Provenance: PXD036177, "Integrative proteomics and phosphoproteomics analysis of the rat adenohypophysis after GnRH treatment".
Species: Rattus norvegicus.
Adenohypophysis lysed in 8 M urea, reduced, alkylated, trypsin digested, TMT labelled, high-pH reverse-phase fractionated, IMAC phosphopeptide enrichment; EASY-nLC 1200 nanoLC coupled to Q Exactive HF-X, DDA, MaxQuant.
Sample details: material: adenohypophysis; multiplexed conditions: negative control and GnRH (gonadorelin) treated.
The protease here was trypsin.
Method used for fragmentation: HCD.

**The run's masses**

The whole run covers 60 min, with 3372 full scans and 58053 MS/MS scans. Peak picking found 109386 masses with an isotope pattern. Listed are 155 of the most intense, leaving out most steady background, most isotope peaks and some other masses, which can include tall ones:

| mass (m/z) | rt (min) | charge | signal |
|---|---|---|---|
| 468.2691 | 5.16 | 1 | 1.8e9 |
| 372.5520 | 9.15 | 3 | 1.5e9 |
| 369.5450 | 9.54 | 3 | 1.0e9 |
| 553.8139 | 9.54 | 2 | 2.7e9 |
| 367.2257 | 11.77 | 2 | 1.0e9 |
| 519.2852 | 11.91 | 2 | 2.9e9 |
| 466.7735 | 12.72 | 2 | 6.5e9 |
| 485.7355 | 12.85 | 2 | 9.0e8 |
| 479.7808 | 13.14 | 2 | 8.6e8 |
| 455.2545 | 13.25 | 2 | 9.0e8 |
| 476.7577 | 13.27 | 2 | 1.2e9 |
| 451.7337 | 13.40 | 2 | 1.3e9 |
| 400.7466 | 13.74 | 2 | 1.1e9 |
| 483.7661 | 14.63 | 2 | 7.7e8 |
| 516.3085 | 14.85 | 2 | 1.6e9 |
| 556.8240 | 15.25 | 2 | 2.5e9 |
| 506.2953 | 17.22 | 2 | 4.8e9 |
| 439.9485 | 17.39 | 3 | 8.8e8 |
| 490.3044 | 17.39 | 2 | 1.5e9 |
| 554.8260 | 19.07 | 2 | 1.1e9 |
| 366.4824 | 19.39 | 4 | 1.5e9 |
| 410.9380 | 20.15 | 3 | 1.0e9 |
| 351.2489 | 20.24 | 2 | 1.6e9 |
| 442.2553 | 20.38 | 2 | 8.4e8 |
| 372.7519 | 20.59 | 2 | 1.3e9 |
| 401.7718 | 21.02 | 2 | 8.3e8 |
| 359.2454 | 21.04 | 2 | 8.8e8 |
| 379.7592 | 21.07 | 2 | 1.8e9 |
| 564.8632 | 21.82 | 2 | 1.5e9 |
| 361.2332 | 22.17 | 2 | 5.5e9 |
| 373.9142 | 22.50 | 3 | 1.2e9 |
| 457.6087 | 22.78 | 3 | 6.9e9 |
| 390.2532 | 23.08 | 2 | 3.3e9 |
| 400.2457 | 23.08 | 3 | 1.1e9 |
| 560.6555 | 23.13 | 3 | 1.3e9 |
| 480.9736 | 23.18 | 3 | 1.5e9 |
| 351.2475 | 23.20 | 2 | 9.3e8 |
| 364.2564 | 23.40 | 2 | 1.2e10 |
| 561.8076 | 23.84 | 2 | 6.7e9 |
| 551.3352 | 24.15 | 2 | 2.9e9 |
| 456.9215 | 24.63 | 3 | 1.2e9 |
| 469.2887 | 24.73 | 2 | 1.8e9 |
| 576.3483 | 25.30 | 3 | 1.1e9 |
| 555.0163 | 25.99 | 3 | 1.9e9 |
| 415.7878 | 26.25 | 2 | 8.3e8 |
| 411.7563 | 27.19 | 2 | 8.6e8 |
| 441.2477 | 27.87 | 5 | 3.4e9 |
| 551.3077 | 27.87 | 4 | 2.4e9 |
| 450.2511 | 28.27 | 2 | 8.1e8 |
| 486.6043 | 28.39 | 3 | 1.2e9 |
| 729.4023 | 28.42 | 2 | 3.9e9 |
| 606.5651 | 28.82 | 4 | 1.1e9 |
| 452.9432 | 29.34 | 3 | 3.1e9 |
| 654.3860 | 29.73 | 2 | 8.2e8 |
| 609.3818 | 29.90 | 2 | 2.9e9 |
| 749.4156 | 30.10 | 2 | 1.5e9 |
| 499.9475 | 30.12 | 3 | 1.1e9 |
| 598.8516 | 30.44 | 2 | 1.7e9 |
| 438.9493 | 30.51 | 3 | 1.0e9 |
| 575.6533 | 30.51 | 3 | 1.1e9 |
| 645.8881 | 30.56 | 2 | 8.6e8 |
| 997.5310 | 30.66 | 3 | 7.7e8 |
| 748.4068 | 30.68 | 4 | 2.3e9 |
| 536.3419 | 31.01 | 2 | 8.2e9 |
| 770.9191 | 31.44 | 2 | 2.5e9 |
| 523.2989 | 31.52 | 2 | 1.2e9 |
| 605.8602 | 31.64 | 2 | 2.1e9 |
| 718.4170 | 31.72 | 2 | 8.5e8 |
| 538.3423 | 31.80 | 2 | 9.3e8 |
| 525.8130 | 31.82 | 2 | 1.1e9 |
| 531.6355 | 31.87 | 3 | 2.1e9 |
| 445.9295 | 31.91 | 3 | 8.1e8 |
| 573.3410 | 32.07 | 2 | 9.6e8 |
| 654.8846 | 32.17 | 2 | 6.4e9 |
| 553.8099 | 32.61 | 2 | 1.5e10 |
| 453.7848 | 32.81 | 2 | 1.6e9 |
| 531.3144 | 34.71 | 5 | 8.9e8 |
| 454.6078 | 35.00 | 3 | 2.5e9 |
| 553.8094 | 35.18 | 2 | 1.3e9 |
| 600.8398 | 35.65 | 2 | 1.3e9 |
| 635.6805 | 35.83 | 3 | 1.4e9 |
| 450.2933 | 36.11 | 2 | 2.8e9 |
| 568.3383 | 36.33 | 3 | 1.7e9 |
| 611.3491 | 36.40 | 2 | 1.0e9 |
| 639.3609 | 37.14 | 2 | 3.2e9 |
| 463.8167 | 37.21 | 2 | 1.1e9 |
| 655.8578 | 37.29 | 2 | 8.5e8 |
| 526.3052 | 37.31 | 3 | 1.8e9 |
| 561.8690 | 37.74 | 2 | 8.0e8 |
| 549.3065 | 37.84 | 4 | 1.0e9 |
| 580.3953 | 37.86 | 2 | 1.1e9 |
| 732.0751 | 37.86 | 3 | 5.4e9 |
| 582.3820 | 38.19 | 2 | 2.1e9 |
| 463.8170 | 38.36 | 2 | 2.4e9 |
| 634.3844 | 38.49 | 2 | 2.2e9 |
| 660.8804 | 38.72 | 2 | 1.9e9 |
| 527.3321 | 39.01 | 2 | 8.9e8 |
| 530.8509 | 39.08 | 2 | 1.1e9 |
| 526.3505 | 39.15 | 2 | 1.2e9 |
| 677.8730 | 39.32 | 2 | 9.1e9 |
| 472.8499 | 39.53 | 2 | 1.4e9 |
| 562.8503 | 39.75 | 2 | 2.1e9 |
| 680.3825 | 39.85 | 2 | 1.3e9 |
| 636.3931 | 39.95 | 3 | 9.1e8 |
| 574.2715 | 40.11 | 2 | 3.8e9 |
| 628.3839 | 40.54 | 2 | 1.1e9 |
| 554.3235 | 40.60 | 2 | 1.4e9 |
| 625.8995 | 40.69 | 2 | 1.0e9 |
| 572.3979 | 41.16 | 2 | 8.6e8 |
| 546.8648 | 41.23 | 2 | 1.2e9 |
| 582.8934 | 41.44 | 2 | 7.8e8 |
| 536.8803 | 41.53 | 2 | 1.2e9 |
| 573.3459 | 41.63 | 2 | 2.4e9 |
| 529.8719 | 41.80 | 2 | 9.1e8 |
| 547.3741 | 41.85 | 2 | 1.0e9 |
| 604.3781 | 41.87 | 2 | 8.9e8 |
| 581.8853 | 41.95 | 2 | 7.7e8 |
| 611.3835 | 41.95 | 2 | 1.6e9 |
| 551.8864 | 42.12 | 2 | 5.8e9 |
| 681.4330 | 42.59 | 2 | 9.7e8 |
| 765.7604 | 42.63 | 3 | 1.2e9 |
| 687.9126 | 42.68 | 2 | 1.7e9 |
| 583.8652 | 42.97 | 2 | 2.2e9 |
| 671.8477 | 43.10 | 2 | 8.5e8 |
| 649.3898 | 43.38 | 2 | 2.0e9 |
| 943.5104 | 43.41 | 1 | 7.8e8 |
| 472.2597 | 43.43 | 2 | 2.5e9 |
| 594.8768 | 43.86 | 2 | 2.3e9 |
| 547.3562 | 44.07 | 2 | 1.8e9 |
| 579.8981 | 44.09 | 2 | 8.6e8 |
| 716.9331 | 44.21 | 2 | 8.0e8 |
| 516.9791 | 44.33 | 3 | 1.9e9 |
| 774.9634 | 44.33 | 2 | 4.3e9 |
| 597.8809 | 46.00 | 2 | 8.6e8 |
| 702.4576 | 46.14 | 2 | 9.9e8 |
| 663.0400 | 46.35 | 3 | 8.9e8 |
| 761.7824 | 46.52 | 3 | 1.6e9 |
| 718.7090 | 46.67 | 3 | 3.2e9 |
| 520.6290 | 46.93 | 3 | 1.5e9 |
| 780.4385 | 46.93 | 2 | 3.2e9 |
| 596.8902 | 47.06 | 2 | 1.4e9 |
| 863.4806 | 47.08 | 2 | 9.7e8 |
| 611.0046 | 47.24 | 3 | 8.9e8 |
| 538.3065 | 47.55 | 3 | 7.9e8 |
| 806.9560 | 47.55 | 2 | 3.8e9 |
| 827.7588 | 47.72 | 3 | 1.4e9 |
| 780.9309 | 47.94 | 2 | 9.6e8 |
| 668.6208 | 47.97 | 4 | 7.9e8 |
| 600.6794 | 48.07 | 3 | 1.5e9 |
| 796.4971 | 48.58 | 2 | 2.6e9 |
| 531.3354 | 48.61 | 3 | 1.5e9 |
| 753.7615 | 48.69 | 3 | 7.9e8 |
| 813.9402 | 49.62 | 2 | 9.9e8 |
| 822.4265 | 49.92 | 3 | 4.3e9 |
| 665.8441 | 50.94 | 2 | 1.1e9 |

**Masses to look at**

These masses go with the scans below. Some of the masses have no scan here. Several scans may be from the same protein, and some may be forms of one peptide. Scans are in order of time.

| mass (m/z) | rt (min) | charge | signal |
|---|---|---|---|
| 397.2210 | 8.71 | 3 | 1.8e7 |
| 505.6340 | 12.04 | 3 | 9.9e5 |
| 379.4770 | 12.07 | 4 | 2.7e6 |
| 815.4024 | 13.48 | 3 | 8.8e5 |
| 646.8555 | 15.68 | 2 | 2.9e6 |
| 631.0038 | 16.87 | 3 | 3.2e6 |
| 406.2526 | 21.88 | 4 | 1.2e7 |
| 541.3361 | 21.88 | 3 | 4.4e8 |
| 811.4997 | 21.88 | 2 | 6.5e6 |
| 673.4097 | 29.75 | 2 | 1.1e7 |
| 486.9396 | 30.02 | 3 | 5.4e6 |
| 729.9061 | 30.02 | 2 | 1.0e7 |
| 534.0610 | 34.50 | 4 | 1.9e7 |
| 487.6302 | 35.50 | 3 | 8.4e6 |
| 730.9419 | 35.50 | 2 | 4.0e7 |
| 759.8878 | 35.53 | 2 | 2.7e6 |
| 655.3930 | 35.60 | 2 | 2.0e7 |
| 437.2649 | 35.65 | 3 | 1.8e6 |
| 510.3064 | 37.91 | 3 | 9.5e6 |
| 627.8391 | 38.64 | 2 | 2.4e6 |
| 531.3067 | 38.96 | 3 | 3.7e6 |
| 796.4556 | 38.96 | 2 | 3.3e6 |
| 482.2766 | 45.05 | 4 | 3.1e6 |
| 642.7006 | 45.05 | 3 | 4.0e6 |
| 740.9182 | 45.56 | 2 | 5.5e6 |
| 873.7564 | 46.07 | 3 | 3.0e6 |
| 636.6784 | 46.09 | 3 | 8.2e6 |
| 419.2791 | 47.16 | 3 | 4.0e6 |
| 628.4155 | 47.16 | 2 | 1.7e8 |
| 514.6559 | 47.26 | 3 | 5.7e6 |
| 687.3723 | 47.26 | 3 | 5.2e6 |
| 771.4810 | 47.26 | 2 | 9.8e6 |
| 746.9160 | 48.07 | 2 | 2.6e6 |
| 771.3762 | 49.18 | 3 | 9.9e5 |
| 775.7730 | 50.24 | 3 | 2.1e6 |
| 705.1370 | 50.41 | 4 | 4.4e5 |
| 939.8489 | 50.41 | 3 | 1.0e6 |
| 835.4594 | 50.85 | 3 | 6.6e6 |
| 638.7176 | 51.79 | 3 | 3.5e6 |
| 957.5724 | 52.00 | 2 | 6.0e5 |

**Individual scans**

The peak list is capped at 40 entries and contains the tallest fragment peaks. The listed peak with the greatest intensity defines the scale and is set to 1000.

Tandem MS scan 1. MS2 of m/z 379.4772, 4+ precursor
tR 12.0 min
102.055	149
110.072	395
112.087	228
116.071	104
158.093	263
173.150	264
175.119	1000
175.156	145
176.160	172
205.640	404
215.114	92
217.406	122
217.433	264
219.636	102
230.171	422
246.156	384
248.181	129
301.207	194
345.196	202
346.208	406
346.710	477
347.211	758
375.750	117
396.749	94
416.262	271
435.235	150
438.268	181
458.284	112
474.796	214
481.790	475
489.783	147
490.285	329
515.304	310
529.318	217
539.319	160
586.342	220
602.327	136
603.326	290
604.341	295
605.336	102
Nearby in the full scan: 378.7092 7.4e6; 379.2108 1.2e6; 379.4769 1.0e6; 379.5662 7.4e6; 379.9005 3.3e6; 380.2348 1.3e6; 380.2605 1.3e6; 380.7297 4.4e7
Peaks accounted for:
- 102.055: E immonium
- 110.072: H immonium
- 112.087: R-NH3 immonium
- 158.093: y1-NH3
- 175.119: y1
- 219.636: b2 2+
- 230.171: tag ion
- 301.207: b1
- 396.749: y4 2+
- 435.235: y3
- 438.268: b2
- 474.796: y6 2+
- 539.319: y7 2+
ID: (+229.16)-AHEGVK(+229.16)PYR (99%)
From: Zinc finger protein 668 (Zfp668, A0ABK0LJY6)

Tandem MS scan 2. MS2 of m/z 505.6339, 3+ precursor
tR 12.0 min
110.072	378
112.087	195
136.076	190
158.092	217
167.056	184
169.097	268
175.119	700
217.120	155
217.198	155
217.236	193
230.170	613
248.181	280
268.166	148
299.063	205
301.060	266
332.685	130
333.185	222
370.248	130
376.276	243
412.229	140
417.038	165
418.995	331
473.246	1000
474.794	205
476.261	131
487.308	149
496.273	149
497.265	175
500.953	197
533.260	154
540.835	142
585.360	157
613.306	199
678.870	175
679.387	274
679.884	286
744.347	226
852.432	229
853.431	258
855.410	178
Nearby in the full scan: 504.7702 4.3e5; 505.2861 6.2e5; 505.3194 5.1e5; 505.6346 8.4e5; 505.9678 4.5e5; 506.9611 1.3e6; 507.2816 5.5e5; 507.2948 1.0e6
Peaks accounted for:
- 110.072: H immonium
- 112.087: R-NH3 immonium
- 136.076: Y immonium
- 158.092: y1-NH3
- 175.119: y1
- 230.170: tag ion
- 474.794: y6 2+
- 540.835: b6 2+
ID: (+229.16)-AHEGVK(+229.16)PYR (90%)
From: Zinc finger protein 668 (Zfp668, A0ABK0LJY6)

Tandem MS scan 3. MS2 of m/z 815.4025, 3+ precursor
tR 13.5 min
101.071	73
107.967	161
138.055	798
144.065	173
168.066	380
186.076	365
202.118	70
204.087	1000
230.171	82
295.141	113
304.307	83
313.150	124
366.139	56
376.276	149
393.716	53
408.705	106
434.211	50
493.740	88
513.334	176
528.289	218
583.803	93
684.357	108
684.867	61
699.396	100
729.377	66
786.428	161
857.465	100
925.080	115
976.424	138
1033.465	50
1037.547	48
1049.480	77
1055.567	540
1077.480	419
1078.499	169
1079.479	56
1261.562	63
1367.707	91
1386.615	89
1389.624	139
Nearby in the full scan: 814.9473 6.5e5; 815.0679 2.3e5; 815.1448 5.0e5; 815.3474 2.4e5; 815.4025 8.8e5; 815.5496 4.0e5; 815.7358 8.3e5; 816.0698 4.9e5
Peaks accounted for:
- 101.071: Q immonium
- 230.171: tag ion
- 295.141: internal-PSQ-H2O
- 313.150: internal-PSQ
- 376.276: y1
- 393.716: y5 2+
- 513.334: y2
- 528.289: y8 2+
- 583.803: y9-NH3 2+
- 684.357: y11 2+
- 699.396: y4
- 729.377: b6
- 786.428: y5
- 857.465: y6
- 976.424: b8
- 1037.547: y8-H2O
- 1049.480: a9
- 1055.567: y8
- 1077.480: b9
- 1261.562: b11
- 1367.707: y11
- 1389.624: b12
ID: (+229.16)-SGPSGNSC(+57.02)TPSQPTASGEHK(+229.16) (99%)
From: Phosphatidylinositol 4-phosphate 5-kinase type-1 alpha (Pip5k1a, D3ZSI8)

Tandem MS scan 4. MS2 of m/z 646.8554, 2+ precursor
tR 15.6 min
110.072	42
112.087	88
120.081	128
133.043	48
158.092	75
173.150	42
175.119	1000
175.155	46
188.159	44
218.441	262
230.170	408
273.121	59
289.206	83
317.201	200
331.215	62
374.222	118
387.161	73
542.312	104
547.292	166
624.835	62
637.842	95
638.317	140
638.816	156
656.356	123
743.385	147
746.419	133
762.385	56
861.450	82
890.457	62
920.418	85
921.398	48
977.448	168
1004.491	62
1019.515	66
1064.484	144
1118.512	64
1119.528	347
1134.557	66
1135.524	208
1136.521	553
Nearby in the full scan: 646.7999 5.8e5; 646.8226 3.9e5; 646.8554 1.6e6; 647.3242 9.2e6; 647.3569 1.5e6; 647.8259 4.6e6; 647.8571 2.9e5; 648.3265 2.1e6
Peaks accounted for:
- 112.087: R-NH3 immonium
- 158.092: y1-NH3
- 175.119: y1
- 230.170: tag ion
- 331.215: b1
- 547.292: b3
- 637.842: precursor-H2O 2+
- 746.419: y7
- 762.385: b5
- 861.450: y8
- 1019.515: b8
ID: (+229.16)-TTDSQSLGVR (90%)
From: RAN binding protein 3-like (Ranbp3l, A0A096MJ81)

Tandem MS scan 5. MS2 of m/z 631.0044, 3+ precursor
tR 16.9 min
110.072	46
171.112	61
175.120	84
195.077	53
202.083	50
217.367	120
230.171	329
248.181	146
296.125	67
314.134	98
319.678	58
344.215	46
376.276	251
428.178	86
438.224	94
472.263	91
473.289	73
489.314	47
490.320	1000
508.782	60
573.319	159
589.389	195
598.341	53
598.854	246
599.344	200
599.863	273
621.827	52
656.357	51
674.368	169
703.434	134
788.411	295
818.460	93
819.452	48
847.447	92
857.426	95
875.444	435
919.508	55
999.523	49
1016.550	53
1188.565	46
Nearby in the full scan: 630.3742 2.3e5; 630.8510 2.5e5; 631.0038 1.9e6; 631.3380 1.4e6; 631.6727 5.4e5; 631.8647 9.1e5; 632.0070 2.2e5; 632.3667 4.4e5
Peaks accounted for:
- 202.083: internal-NS
- 230.171: tag ion
- 296.125: internal-PTD-H2O
- 314.134: internal-PTD
- 344.215: b1
- 376.276: y1
- 428.178: internal-PTDN
- 473.289: y2-NH3
- 490.320: y2
- 508.782: y7 2+
- 573.319: b3
- 589.389: y3
- 656.357: b4-H2O
- 674.368: b4
- 703.434: y4
- 788.411: b5
- 818.460: y5
- 847.447: a6
- 857.426: b6-H2O
- 875.444: b6
- 919.508: y6
- 999.523: y7-NH3
- 1016.550: y7
- 1188.565: b9
ID: (+229.16)-NQTTNSPTDNVNK(+229.16) (99%)
From: TRPM8 channel-associated factor 1 (Tcaf1, D3Z8A4)

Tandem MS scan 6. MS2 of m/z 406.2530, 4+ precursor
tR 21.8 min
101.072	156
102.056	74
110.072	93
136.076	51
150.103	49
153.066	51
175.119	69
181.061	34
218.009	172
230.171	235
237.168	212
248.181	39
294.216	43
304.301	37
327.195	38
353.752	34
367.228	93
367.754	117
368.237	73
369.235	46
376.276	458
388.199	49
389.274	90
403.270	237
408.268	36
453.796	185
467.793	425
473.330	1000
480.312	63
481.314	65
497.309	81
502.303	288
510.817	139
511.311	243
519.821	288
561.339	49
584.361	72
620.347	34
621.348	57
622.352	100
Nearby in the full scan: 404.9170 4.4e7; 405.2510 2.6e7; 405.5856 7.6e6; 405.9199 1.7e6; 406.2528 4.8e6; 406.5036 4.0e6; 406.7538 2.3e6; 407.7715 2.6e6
Peaks accounted for:
- 101.072: Q immonium
- 102.056: E immonium
- 230.171: tag ion
- 237.168: y2 2+
- 294.216: b1 2+
- 367.754: b2 2+
- 376.276: y1
- 403.270: b3 2+
- 467.793: b4 2+
- 473.330: y2
- 502.303: b5-H2O 2+
- 511.311: b5 2+
- 584.361: y3-NH3
ID: (+229.16)-K(+229.16)FAESQPK(+229.16) (99%)
From: Elongation factor 1-gamma (Eef1g, Q68FR6)

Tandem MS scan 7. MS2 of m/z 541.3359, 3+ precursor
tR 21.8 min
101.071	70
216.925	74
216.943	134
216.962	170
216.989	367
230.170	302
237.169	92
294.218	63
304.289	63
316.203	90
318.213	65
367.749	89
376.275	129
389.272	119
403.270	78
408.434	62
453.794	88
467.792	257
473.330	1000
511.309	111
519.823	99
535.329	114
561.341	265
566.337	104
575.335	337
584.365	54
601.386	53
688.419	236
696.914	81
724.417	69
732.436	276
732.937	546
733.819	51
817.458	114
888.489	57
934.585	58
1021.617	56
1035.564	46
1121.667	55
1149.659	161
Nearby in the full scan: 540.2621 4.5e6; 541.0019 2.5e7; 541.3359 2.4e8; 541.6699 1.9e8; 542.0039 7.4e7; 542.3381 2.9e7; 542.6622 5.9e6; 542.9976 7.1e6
The same neutral mass as scan 6, at another charge and at about the same time. Recurring here: scan 6's b1 2+, b2 2+, b3 2+, b4 2+, b5 2+, y1, y2 and y2 2+.
Peaks accounted for:
- 101.071: Q immonium
- 230.170: tag ion
- 237.169: y2 2+
- 294.218: b1 2+
- 367.749: b2 2+
- 376.275: y1
- 403.270: b3 2+
- 467.792: b4 2+
- 473.330: y2
- 511.309: b5 2+
- 535.329: precursor-H2O 3+
- 566.337: b6-H2O 2+
- 575.335: b6 2+
- 584.365: y3-NH3
- 601.386: y3
- 688.419: y4
- 817.458: y5
- 888.489: y6
- 934.585: b4
- 1021.617: b5
- 1035.564: y7
- 1121.667: a6
- 1149.659: b6
ID: (+229.16)-K(+229.16)FAESQPK(+229.16) (99%)
From: Elongation factor 1-gamma (Eef1g, Q68FR6)

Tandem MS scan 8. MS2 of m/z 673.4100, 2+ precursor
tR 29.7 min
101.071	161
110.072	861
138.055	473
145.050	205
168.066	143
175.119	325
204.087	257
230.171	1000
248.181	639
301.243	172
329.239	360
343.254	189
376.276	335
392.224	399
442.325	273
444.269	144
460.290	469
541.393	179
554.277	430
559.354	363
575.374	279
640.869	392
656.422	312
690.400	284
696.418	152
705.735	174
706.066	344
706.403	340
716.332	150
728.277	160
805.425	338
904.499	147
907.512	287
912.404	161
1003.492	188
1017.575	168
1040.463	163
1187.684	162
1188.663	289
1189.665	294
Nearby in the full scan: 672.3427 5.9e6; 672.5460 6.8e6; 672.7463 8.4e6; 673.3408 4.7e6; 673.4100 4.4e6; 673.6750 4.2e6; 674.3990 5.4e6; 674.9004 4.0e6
Peaks accounted for:
- 101.071: Q immonium
- 230.171: tag ion
- 301.243: a1
- 329.239: b1
- 376.276: y1
- 442.325: b2
- 541.393: b3
- 575.374: y3
- 656.422: b4
- 690.400: y4
- 805.425: y5
- 904.499: y6
- 1017.575: y7
ID: (+229.16)-VLVN(+0.98)DAQK(+229.16) (99%)
From: Transcription intermediary factor 1-beta (Trim28, O08629)

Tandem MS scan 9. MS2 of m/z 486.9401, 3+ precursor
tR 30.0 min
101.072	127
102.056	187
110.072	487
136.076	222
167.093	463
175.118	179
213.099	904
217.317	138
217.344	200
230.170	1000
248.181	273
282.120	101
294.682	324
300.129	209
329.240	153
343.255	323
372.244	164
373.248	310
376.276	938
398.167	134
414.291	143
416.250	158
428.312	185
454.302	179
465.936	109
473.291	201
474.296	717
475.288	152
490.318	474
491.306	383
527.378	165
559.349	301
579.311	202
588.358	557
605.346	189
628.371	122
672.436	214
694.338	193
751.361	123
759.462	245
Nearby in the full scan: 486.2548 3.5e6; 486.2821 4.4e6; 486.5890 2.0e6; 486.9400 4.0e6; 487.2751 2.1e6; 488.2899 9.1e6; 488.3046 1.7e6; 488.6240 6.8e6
Peaks accounted for:
- 101.072: Q immonium
- 230.170: tag ion
- 294.682: y3 2+
- 343.255: b1
- 376.276: y1
- 398.167: internal-PGQD
- 473.291: y2-H2O
- 474.296: b2
- 491.306: y2
- 588.358: y3
- 628.371: b4
ID: (+229.16)-LMPGQDPDK(+229.16) (99%)
From: peptidylprolyl isomerase (Fkbp10, Q5U2V1)

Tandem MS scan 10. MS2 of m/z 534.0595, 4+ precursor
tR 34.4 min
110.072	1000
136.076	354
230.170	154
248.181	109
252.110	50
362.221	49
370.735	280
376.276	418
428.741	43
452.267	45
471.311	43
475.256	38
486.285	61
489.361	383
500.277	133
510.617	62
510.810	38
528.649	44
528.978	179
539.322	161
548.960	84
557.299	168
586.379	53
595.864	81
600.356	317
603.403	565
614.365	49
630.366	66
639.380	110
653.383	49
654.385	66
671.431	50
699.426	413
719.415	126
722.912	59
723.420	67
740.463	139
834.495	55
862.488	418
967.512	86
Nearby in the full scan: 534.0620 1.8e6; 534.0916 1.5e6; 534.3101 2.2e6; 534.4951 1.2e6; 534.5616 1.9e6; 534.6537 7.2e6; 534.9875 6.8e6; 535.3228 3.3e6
Peaks accounted for: -
ID: unidentified
Seems to contain ions of: (+229.16)-IGAEVYHNLK(+229.16)/3 at m/z 534.65, with y1 376.276, b3 471.311, y2 489.361, b4 600.356, y3 603.403, b5 699.426, y4 740.463, b6 862.488

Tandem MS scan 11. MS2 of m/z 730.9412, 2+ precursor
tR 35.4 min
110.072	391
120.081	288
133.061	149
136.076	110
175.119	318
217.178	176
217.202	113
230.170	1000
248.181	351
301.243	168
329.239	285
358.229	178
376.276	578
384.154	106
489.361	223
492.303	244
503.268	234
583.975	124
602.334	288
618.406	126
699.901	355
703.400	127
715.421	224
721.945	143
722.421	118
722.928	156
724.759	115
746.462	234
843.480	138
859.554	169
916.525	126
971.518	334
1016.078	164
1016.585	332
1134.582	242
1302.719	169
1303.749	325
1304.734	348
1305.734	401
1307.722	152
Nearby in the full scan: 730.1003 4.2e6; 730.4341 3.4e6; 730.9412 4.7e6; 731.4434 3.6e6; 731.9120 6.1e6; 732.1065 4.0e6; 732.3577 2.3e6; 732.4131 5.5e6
Peaks accounted for:
- 230.170: tag ion
- 376.276: y1
- 489.361: y2
- 503.268: b3
- 602.334: b4
- 618.406: y3
- 715.421: b5
- 746.462: y4
- 843.480: b6
- 859.554: y5
ID: (+229.16)-GSEVIQEIK(+229.16) (99%)
From: Ro60, Y RNA binding protein (Ro60, A0ABK0LK12)

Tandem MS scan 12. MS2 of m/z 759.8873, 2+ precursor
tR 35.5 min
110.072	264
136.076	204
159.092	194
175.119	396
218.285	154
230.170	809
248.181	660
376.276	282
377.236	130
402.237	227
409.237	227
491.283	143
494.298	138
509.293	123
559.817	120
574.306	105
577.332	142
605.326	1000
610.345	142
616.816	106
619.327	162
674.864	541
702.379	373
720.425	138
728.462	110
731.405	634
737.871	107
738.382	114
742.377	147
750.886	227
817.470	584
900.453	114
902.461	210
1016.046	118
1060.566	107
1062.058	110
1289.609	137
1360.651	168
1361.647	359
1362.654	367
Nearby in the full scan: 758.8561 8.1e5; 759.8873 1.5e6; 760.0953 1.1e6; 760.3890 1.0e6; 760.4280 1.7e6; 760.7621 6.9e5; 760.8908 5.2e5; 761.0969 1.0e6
Peaks accounted for:
- 159.092: W immonium
- 175.119: y1
- 230.170: tag ion
- 619.327: b5
- 750.886: precursor-H2O 2+
- 900.453: y8
- 902.461: b7
ID: (+229.16)-SGGTSPWWAAGGR (90%)
From: NAD(+) hydrolase SARM1 (Sarm1, D3ZUM2)

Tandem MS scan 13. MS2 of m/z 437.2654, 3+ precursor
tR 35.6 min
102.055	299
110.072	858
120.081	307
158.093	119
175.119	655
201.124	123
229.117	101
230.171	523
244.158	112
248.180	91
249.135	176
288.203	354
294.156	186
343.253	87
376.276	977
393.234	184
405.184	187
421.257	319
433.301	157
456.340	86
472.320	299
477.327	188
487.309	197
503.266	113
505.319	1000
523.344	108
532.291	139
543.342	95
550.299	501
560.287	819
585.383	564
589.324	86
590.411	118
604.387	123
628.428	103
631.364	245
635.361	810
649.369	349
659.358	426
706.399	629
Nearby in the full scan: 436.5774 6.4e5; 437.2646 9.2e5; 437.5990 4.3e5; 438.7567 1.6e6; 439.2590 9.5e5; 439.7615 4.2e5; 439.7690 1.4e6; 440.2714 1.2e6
Peaks accounted for:
- 102.055: E immonium
- 230.171: tag ion
- 244.158: y2-H2O 2+
- 376.276: y1
- 393.234: b1
- 487.309: y2-H2O
- 505.319: y2
- 604.387: y3
- 635.361: b3
- 706.399: b4
ID: (+229.16)-YLEAVEK(+229.16) (98%)
From: Ro60, Y RNA binding protein (Ro60, A0ABK0LK12)
Probable second peptide in the scan: (+229.16)-DGTGVVEFVR/3 at m/z 436.58, with y1 175.119, y3 421.257, b3 503.266, y4 550.299, b4 560.287, y5 649.369, b5 659.358

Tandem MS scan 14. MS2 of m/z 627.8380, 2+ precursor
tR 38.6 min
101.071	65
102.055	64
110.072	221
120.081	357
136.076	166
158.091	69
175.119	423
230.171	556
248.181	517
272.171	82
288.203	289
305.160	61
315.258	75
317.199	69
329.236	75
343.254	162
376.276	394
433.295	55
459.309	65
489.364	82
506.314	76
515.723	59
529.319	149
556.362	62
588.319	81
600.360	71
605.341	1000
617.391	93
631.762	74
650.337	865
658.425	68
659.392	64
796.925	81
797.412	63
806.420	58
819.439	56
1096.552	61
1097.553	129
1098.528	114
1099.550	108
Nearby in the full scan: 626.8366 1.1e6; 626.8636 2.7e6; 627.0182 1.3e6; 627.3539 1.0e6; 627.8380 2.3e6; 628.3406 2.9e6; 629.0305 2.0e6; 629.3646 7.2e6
Peaks accounted for:
- 120.081: F immonium
- 158.091: y1-NH3
- 175.119: y1
- 230.171: tag ion
- 305.160: y2-NH3
- 317.199: b1
- 588.319: y5-NH3
- 605.341: y5
- 650.337: b4
ID: (+229.16)-SFADPSVFR (90%)
From: Zinc finger protein 668 (Zfp668, A0ABK0LJY6)

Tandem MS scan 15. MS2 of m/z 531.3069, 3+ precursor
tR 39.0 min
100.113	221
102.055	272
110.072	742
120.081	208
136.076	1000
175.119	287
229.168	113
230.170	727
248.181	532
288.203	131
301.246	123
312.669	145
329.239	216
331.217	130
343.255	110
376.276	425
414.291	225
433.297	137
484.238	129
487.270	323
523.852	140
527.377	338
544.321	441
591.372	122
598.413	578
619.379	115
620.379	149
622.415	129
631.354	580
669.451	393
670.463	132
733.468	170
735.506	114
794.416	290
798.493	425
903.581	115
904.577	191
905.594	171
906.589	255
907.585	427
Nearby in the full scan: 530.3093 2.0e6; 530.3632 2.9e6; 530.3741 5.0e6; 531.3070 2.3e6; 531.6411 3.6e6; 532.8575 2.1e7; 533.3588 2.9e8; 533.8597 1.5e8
Peaks accounted for:
- 136.076: Y immonium
- 175.119: y1
- 230.170: tag ion
- 288.203: y2
- 414.291: b2
- 527.377: b3
- 544.321: y5
- 598.413: b4
- 631.354: y6
- 669.451: b5
- 794.416: y7
- 798.493: b6
ID: (+229.16)-ALIAAQ(+0.98)YSGAQIR (98%)
From: Elongation factor 1-gamma (Eef1g, Q68FR6)

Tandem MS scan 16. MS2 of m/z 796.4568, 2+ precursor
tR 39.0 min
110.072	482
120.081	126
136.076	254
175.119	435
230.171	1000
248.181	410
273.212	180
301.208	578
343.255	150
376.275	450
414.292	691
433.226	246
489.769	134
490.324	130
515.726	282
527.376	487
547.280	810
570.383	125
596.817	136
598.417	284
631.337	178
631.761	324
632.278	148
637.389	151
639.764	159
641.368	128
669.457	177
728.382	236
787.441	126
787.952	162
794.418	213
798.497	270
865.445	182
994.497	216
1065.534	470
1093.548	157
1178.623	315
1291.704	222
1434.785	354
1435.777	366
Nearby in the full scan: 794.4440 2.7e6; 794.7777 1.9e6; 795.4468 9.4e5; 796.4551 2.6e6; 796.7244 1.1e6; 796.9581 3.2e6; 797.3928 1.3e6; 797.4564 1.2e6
Same neutral mass as scan 15, at another charge and at about the same time. The peaks in common include that scan's b2, b3, b4, b5, b6, y1 and y7.
Peaks accounted for:
- 136.076: Y immonium
- 175.119: y1
- 230.171: tag ion
- 273.212: a1
- 301.208: b1
- 414.292: b2
- 527.376: b3
- 598.417: b4
- 669.457: b5
- 794.418: y7
- 798.497: b6
- 994.497: y9
- 1065.534: y10
- 1178.623: y11
- 1291.704: y12
ID: (+229.16)-ALIAAQ(+0.98)YSGAQIR (99%)
From: Elongation factor 1-gamma (Eef1g, Q68FR6)

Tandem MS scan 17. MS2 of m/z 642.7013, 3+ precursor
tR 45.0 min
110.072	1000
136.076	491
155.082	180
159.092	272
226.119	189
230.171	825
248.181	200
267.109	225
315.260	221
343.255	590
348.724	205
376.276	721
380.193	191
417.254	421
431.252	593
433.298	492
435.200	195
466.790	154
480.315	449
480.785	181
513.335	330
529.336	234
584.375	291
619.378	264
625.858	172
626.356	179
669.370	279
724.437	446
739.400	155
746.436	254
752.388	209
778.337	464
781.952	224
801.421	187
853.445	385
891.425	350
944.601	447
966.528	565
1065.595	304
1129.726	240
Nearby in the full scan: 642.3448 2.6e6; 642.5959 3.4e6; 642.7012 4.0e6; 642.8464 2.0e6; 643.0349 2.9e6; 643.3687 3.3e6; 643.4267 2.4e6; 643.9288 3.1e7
Peaks accounted for:
- 110.072: H immonium
- 136.076: Y immonium
- 230.171: tag ion
- 315.260: a1
- 343.255: b1
- 431.252: b5 2+
- 480.315: b2
- 480.785: b6 2+
- 724.437: b4
- 853.445: y7
- 966.528: y8
- 1065.595: y9
ID: (+229.16)-IHPFHVLTALETYR (99%)
From: Ro60, Y RNA binding protein (Ro60, A0ABK0LK12)

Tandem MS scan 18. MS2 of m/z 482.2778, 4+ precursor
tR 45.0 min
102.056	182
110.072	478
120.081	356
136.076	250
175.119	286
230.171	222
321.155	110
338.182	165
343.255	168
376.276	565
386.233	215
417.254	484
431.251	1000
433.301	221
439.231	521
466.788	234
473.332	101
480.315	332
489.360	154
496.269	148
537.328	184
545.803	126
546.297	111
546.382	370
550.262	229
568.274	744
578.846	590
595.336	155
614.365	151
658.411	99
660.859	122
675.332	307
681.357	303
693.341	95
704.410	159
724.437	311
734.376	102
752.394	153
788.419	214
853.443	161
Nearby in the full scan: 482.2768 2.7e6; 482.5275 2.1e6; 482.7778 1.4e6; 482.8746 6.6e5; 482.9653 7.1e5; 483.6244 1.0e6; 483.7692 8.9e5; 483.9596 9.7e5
Same neutral mass as scan 17, in a different charge state and at about the same time. Shared peaks include that scan's b1, b2, b4, b5 2+ and y7.
Peaks accounted for:
- 102.056: E immonium
- 110.072: H immonium
- 120.081: F immonium
- 136.076: Y immonium
- 175.119: y1
- 230.171: tag ion
- 321.155: y2-NH3
- 338.182: y2
- 343.255: b1
- 431.251: b5 2+
- 439.231: y3
- 480.315: b2
- 537.328: b7 2+
- 550.262: y4-H2O
- 568.274: y4
- 578.846: b8-H2O 2+
- 614.365: b9-H2O 2+
- 681.357: y5
- 724.437: b4
- 752.394: y6
- 853.443: y7
ID: (+229.16)-IHPFHVLTALETYR (99%)
From: Ro60, Y RNA binding protein (Ro60, A0ABK0LK12)

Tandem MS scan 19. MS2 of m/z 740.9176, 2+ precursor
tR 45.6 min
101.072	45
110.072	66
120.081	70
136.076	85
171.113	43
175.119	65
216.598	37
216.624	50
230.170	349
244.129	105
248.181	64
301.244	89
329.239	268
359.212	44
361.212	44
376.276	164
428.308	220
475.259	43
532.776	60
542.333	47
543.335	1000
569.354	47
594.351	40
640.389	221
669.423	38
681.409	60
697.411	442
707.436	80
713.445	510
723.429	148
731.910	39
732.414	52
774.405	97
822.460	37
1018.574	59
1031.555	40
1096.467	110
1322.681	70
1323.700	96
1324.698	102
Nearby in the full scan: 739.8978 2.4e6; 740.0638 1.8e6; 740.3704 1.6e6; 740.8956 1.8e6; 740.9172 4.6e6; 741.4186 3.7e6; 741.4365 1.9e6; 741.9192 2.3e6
Peaks accounted for:
- 230.170: tag ion
- 361.212: b1
- 376.276: y1
- 475.259: b2
- 594.351: y3
- 707.436: y4
- 731.910: precursor-H2O 2+
- 732.414: precursor-NH3 2+
- 774.405: b5
- 822.460: y5
ID: (+229.16)-MNALDLSMK(+229.16) (90%)
From: Heme oxygenase 2 (Hmox2, P23711)

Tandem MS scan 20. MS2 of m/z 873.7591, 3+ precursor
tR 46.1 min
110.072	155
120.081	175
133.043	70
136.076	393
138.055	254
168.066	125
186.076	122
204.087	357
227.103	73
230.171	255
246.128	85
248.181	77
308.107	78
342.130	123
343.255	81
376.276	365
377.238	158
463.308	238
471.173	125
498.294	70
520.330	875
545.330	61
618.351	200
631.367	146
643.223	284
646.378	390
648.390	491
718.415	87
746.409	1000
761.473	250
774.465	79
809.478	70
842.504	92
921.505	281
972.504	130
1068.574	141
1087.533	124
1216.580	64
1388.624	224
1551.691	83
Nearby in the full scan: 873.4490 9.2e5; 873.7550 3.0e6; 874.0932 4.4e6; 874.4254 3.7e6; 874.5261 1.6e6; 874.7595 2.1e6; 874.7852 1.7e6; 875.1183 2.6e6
Peaks accounted for:
- 120.081: F immonium
- 133.043: C(cam) immonium
- 136.076: Y immonium
- 227.103: internal-PE
- 230.171: tag ion
- 308.107: internal-FC(+57.02)
- 342.130: internal-PED
- 343.255: b1
- 376.276: y1
- 463.308: y2
- 471.173: internal-YFC(+57.02)
- 520.330: y3
- 618.351: b4
- 631.367: y4-NH3
- 643.223: internal-PEDEGD
- 648.390: y4
- 718.415: a5
- 746.409: b5
- 761.473: y5
- 921.505: y6
- 972.504: b7
- 1068.574: y7
- 1087.533: b8
- 1216.580: b9
- 1388.624: b11
- 1551.691: b12
ID: (+229.16)-ISGMQPEDEGDYFC(+57.02)LQGSK(+229.16) (99%)
From: Ig-like domain-containing protein (A0ABK0L6V6)

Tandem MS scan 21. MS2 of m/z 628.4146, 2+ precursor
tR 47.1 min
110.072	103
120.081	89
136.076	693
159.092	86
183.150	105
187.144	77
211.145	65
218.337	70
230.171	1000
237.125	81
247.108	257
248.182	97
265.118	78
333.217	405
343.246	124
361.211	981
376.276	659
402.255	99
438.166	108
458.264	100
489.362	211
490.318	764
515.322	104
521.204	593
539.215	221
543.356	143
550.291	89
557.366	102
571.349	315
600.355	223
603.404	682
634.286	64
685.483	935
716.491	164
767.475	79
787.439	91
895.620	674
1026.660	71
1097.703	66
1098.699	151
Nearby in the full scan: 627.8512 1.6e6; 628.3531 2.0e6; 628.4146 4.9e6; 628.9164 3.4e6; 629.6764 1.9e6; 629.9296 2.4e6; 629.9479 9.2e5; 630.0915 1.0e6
Peaks accounted for:
- 183.150: internal-PI-CO
- 211.145: internal-PI
- 230.171: tag ion
- 333.217: a1
- 343.246: y4 2+
- 361.211: b1
- 376.276: y1
- 458.264: b2
- 489.362: y2
- 543.356: a3
- 571.349: b3
- 685.483: y4
- 767.475: b5
- 895.620: y6
ID: (+229.16)-MPIPVIK(+229.16) (99%)
From: Fumarate hydratase, mitochondrial (Fh, P14408)

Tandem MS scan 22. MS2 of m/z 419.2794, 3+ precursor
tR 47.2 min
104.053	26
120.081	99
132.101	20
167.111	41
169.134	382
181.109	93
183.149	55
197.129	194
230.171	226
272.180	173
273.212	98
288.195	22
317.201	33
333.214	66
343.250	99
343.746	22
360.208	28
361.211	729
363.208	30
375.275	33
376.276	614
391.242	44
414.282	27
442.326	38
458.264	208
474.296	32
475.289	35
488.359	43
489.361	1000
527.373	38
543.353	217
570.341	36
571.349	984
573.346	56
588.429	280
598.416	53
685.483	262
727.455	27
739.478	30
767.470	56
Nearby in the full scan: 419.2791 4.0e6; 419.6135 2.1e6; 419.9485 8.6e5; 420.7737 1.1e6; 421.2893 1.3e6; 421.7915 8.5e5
The same neutral mass as scan 21, in a different charge state and at about the same time. Shared peaks include scan 21's b1, b2, b3, b5, y1, y2 and y4.
Peaks accounted for:
- 104.053: M immonium
- 169.134: internal-PV-CO
- 197.129: internal-PV
- 230.171: tag ion
- 333.214: a1
- 361.211: b1
- 376.276: y1
- 458.264: b2
- 489.361: y2
- 543.353: a3
- 571.349: b3
- 588.429: y3
- 685.483: y4
- 739.478: a5
- 767.470: b5
ID: (+229.16)-MPIPVIK(+229.16) (99%)
From: Fumarate hydratase, mitochondrial (Fh, P14408)

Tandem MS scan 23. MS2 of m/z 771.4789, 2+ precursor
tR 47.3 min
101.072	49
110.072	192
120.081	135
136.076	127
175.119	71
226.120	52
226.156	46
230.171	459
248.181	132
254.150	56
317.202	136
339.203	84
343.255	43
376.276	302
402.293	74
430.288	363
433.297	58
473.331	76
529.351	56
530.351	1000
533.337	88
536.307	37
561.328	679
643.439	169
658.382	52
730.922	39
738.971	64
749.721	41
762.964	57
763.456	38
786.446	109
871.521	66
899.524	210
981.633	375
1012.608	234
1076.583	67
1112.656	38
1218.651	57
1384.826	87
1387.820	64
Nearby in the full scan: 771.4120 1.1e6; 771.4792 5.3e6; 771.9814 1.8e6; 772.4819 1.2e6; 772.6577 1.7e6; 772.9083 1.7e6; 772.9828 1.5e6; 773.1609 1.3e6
Peaks accounted for:
- 101.072: Q immonium
- 226.120: internal-PQ
- 230.171: tag ion
- 317.202: b1
- 339.203: internal-PQI
- 376.276: y1
- 402.293: a2
- 430.288: b2
- 433.297: y2
- 530.351: y3
- 533.337: a3
- 561.328: b3
- 643.439: y4
- 658.382: b4
- 762.964: precursor-NH3 2+
- 786.446: b5
- 899.524: b6
- 981.633: y7
- 1012.608: b7
ID: (+229.16)-SLMPQIIPGK(+229.16) (99%)
From: Protein O-mannosyl-transferase TMTC3 (Tmtc3, A6IG92)

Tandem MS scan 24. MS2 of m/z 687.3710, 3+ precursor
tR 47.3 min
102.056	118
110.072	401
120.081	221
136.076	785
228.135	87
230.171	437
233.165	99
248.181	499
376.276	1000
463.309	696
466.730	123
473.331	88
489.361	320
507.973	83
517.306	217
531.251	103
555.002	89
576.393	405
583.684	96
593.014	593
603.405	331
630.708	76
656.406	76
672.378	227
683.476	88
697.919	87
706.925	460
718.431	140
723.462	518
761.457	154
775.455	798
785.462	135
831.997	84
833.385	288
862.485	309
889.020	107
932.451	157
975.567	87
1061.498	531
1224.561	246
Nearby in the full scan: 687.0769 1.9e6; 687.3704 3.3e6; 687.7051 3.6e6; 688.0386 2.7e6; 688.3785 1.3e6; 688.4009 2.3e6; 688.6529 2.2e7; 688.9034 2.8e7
Peaks accounted for:
- 102.056: E immonium
- 120.081: F immonium
- 136.076: Y immonium
- 230.171: tag ion
- 376.276: y1
- 463.309: y2
- 576.393: y3
- 723.462: y4
- 833.385: b6
- 932.451: b7
- 1061.498: b8
- 1224.561: b9
ID: (+229.16)-SQESDGVEYIFISK(+229.16) (99%)
From: MAGUK p55 subfamily member 7 (Mpp7, Q5U2Y3)

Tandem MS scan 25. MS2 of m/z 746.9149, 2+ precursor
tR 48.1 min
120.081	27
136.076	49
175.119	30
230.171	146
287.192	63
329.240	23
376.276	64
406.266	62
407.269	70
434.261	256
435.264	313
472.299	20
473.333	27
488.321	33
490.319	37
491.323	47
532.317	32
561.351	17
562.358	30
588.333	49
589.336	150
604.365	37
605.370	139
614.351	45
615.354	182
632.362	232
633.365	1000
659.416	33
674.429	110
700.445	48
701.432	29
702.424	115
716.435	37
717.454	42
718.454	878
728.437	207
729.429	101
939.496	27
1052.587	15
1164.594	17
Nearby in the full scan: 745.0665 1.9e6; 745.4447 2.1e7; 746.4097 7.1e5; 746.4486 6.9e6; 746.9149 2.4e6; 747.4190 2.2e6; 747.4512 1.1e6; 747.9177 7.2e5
Peaks accounted for:
- 120.081: F immonium
- 175.119: y1
- 230.171: tag ion
- 329.240: b1
- 488.321: y4
- 1164.594: y10
ID: (+229.16)-VLFGEDDSLLR (90%)
From: Ubiquitin carboxyl-terminal hydrolase BAP1 (Bap1, D3ZHS6)

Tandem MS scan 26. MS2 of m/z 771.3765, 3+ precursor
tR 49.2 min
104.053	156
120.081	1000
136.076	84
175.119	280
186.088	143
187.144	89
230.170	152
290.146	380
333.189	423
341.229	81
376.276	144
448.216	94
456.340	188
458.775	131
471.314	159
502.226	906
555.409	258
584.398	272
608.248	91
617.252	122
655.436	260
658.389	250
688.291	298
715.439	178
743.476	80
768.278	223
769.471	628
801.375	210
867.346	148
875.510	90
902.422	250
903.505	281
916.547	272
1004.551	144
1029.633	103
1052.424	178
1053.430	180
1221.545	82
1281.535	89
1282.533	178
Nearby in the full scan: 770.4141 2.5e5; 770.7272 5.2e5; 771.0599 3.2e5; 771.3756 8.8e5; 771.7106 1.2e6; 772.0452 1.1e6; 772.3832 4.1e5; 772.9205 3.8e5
Peaks accounted for:
- 104.053: M immonium
- 120.081: F immonium
- 175.119: y1
- 230.170: tag ion
- 290.146: y2
- 456.340: b2
- 502.226: y4
- 555.409: b3
- 617.252: y5
- 688.291: y6
- 715.439: b4
- 801.375: y7
- 875.510: a6
- 902.422: y8
- 903.505: b6
- 1004.551: b7
- 1221.545: y11
ID: (+229.16)-LLVC(+57.02)GMTSN(+0.98)GFTIADPDDR (90%)
From: Ro60, Y RNA binding protein (Ro60, A0ABK0LK12)

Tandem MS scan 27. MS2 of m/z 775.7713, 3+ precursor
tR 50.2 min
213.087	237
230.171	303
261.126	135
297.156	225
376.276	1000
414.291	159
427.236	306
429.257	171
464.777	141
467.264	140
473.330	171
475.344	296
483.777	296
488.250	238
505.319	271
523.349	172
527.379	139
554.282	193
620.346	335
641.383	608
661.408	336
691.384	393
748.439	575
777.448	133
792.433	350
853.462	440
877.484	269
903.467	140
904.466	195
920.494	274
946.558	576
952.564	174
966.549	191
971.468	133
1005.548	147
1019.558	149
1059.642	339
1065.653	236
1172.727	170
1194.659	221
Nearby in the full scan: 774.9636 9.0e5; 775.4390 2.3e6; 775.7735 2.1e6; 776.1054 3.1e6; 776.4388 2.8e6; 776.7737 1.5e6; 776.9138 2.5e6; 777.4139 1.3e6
Peaks accounted for:
- 230.171: tag ion
- 376.276: y1
- 414.291: b2
- 475.344: y2
- 527.379: b3
- 661.408: y4
- 748.439: y5
- 877.484: y6
- 946.558: b7
- 1005.548: y7
- 1059.642: b8
- 1172.727: b9
ID: (+229.16)-LALFNSAILM(+15.99)QESGEVK(+229.16) as its M+1 isotope (99%)
From: Protein O-mannosyl-transferase TMTC3 (Tmtc3, A6IG92)

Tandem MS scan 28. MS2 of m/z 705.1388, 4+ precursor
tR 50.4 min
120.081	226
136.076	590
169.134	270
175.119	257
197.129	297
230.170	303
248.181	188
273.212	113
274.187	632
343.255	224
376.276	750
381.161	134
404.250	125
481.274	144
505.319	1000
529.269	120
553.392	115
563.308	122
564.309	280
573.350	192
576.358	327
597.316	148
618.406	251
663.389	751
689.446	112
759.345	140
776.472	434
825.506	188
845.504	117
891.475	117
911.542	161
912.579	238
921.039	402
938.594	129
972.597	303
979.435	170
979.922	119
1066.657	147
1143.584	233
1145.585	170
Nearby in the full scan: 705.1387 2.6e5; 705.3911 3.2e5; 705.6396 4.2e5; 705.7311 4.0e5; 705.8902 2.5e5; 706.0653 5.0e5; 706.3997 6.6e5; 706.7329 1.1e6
Peaks accounted for:
- 120.081: F immonium
- 230.170: tag ion
- 343.255: b1
- 376.276: y1
- 505.319: y2
- 553.392: b3
- 618.406: y3
- 689.446: y4
- 825.506: b6
- 938.594: b7
- 1066.657: b8
ID: (+229.16)-LPIGNTIQPSQAATFMNDAIEK(+229.16) (90%)
From: U4/U6 small nuclear ribonucleoprotein Prp3 (Prpf3, A0A8I6GK69)

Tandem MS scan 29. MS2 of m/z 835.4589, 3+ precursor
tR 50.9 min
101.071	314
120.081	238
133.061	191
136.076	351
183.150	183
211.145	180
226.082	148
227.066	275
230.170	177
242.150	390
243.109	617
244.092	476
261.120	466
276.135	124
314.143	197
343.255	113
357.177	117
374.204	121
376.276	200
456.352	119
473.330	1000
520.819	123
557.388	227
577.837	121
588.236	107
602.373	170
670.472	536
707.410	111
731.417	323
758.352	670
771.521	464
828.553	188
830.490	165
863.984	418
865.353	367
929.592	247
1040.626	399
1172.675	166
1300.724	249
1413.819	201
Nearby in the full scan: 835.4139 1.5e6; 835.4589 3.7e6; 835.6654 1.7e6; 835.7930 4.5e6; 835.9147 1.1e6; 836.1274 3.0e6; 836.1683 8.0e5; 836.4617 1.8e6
Peaks accounted for:
- 101.071: Q immonium
- 133.061: y1
- 136.076: Y immonium
- 230.170: tag ion
- 242.150: internal-QI
- 243.109: y2-H2O
- 244.092: y2-NH3
- 261.120: y2
- 343.255: b1
- 357.177: y3-NH3
- 374.204: y3
- 557.388: b3
- 670.472: b4
- 771.521: b5
- 929.592: b7
- 1040.626: b8-NH3
- 1172.675: b9
- 1300.724: b10
- 1413.819: b11
ID: (+229.16)-IITITGTQDQIQNAQYLLQN (99%)
From: Heterogeneous nuclear ribonucleoprotein K (Hnrnpk, P61980)

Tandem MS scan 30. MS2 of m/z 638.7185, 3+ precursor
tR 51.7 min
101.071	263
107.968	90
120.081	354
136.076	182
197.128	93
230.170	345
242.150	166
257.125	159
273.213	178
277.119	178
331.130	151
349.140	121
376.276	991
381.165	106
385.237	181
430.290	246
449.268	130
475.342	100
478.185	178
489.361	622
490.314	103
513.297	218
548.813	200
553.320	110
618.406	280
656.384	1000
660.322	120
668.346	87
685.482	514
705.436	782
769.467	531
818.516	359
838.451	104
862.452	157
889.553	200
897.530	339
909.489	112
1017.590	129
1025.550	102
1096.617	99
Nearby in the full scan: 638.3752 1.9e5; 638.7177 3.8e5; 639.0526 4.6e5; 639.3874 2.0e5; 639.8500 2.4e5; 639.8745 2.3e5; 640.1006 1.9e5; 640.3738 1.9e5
Peaks accounted for:
- 101.071: Q immonium
- 230.170: tag ion
- 242.150: internal-LQ
- 257.125: internal-QQ
- 376.276: y1
- 430.290: b2
- 489.361: y2
- 618.406: y3
- 656.384: b4
- 705.436: y4
- 769.467: b5
- 818.516: y5
- 889.553: y6
- 897.530: b6
- 1096.617: b8
ID: (+229.16)-SLPELQQALSELK(+229.16) (99%)
From: NAD(+) hydrolase SARM1 (Sarm1, D3ZUM2)

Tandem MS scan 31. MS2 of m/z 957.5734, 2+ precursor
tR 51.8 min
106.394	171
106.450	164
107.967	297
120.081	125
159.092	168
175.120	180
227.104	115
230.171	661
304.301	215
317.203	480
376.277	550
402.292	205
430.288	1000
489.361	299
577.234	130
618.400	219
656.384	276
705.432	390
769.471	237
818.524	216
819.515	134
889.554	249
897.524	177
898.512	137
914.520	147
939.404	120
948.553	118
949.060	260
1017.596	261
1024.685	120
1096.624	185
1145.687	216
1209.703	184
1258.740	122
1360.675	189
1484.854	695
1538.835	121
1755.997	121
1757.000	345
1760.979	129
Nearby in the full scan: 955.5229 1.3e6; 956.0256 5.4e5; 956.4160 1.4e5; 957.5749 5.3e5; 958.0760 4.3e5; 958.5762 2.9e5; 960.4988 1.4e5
The same neutral mass as scan 30, in a different charge state and at about the same time. The peaks in common include scan 30's b6, b8, y1, y2, y3, y4, y5 and y6.
Peaks accounted for:
- 227.104: internal-PE
- 230.171: tag ion
- 317.203: b1
- 376.277: y1
- 402.292: a2
- 430.288: b2
- 489.361: y2
- 618.400: y3
- 656.384: b4
- 705.432: y4
- 769.471: b5
- 818.524: y5
- 889.554: y6
- 897.524: b6
- 948.553: precursor-H2O 2+
- 949.060: precursor-NH3 2+
- 1017.596: y7
- 1096.624: b8
- 1145.687: y8
- 1209.703: b9
- 1258.740: y9
- 1484.854: y11
- 1538.835: b12
ID: (+229.16)-SLPELQQALSELK(+229.16) (99%)
From: NAD(+) hydrolase SARM1 (Sarm1, D3ZUM2)

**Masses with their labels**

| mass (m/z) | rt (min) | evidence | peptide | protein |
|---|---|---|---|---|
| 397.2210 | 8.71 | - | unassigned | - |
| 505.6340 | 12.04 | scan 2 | (+229.16)-AHEGVK(+229.16)PYR | Zfp668 |
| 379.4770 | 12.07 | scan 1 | (+229.16)-AHEGVK(+229.16)PYR | Zfp668 |
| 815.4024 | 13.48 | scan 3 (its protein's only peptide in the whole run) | (+229.16)-SGPSGNSC(+57.02)TPSQPTASGEHK(+229.16) | Pip5k1a (rests on one peptide) |
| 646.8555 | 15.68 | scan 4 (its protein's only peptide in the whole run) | (+229.16)-TTDSQSLGVR | Ranbp3l (rests on one peptide) |
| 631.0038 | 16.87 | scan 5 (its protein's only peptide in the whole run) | (+229.16)-NQTTNSPTDNVNK(+229.16) | Tcaf1 (rests on one peptide) |
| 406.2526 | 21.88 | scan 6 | (+229.16)-K(+229.16)FAESQPK(+229.16) | Eef1g |
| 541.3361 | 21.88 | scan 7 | (+229.16)-K(+229.16)FAESQPK(+229.16) | Eef1g |
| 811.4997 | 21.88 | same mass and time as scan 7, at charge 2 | (+229.16)-K(+229.16)FAESQPK(+229.16) | Eef1g |
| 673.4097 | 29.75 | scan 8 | (+229.16)-VLVN(+0.98)DAQK(+229.16) | Trim28 |
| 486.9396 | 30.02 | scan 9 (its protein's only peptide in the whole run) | (+229.16)-LMPGQDPDK(+229.16) | Fkbp10 (rests on one peptide) |
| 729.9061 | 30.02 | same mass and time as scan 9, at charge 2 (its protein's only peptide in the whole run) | (+229.16)-LMPGQDPDK(+229.16) | Fkbp10 (rests on one peptide) |
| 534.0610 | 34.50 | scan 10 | unassigned | - |
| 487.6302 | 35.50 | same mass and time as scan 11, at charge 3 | (+229.16)-GSEVIQEIK(+229.16) | Ro60 |
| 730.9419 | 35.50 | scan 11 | (+229.16)-GSEVIQEIK(+229.16) | Ro60 |
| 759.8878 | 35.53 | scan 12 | (+229.16)-SGGTSPWWAAGGR | Sarm1 |
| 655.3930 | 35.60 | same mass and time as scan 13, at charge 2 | (+229.16)-YLEAVEK(+229.16) | Ro60 |
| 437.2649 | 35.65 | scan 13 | (+229.16)-YLEAVEK(+229.16) | Ro60 |
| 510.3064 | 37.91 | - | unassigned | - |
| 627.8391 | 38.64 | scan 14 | (+229.16)-SFADPSVFR | Zfp668 |
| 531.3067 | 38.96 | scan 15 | (+229.16)-ALIAAQ(+0.98)YSGAQIR | Eef1g |
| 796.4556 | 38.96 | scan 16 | (+229.16)-ALIAAQ(+0.98)YSGAQIR | Eef1g |
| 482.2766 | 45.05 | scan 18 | (+229.16)-IHPFHVLTALETYR | Ro60 |
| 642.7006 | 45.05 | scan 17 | (+229.16)-IHPFHVLTALETYR | Ro60 |
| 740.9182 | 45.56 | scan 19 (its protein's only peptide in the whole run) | (+229.16)-MNALDLSMK(+229.16) | Hmox2 (rests on one peptide) |
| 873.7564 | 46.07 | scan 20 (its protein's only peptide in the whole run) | (+229.16)-ISGMQPEDEGDYFC(+57.02)LQGSK(+229.16) | Ig-like domain-containing protein (A0ABK0L6V6) (rests on one peptide) |
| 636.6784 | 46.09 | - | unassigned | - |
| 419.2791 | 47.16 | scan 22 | (+229.16)-MPIPVIK(+229.16) | Fh |
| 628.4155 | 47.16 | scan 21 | (+229.16)-MPIPVIK(+229.16) | Fh |
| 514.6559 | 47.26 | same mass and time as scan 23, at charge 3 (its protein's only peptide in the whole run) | (+229.16)-SLMPQIIPGK(+229.16) | Tmtc3 (rests on one peptide) |
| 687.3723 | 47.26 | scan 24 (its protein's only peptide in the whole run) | (+229.16)-SQESDGVEYIFISK(+229.16) | Mpp7 (rests on one peptide) |
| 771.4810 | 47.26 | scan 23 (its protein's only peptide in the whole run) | (+229.16)-SLMPQIIPGK(+229.16) | Tmtc3 (rests on one peptide) |
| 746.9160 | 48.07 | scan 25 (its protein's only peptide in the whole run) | (+229.16)-VLFGEDDSLLR | Bap1 (rests on one peptide) |
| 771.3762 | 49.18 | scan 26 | (+229.16)-LLVC(+57.02)GMTSN(+0.98)GFTIADPDDR | Ro60 |
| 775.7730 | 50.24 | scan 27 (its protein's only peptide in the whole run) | (+229.16)-LALFNSAILM(+15.99)QESGEVK(+229.16) as its M+1 isotope | Tmtc3 (rests on one peptide) |
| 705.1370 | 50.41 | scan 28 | (+229.16)-LPIGNTIQPSQAATFMNDAIEK(+229.16) | Prpf3 |
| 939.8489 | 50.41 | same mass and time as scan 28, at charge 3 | (+229.16)-LPIGNTIQPSQAATFMNDAIEK(+229.16) | Prpf3 |
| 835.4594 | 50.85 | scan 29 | (+229.16)-IITITGTQDQIQNAQYLLQN | Hnrnpk |
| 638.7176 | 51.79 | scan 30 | (+229.16)-SLPELQQALSELK(+229.16) | Sarm1 |
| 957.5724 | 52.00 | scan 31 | (+229.16)-SLPELQQALSELK(+229.16) | Sarm1 |

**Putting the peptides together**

- Scans 1, 2 and 14: 2 peptides of Zinc finger protein 668 (Zfp668, A0ABK0LJY6). These scans cover residues 257-265 and 382-390 of its 700 residues.
- Scans 6, 7, 15 and 16: 2 peptides of Elongation factor 1-gamma (Eef1g, Q68FR6). These scans cover residues 18-30 and 220-227 of its 437 residues.
- Scans 11, 13, 17, 18 and 26: 4 peptides of Ro60, Y RNA binding protein (Ro60, A0ABK0LK12). These scans cover residues 91-99, 249-255, 340-353 and 517-535 of its 559 residues.
- Scans 12, 30 and 31: 2 peptides of NAD(+) hydrolase SARM1 (Sarm1, D3ZUM2). These scans cover residues 36-48 and 68-80 of its 724 residues.
- Scans 23 and 27: 2 peptides of Protein O-mannosyl-transferase TMTC3 (Tmtc3, A6IG92). These scans cover residues 513-522 and 637-653 of its 920 residues.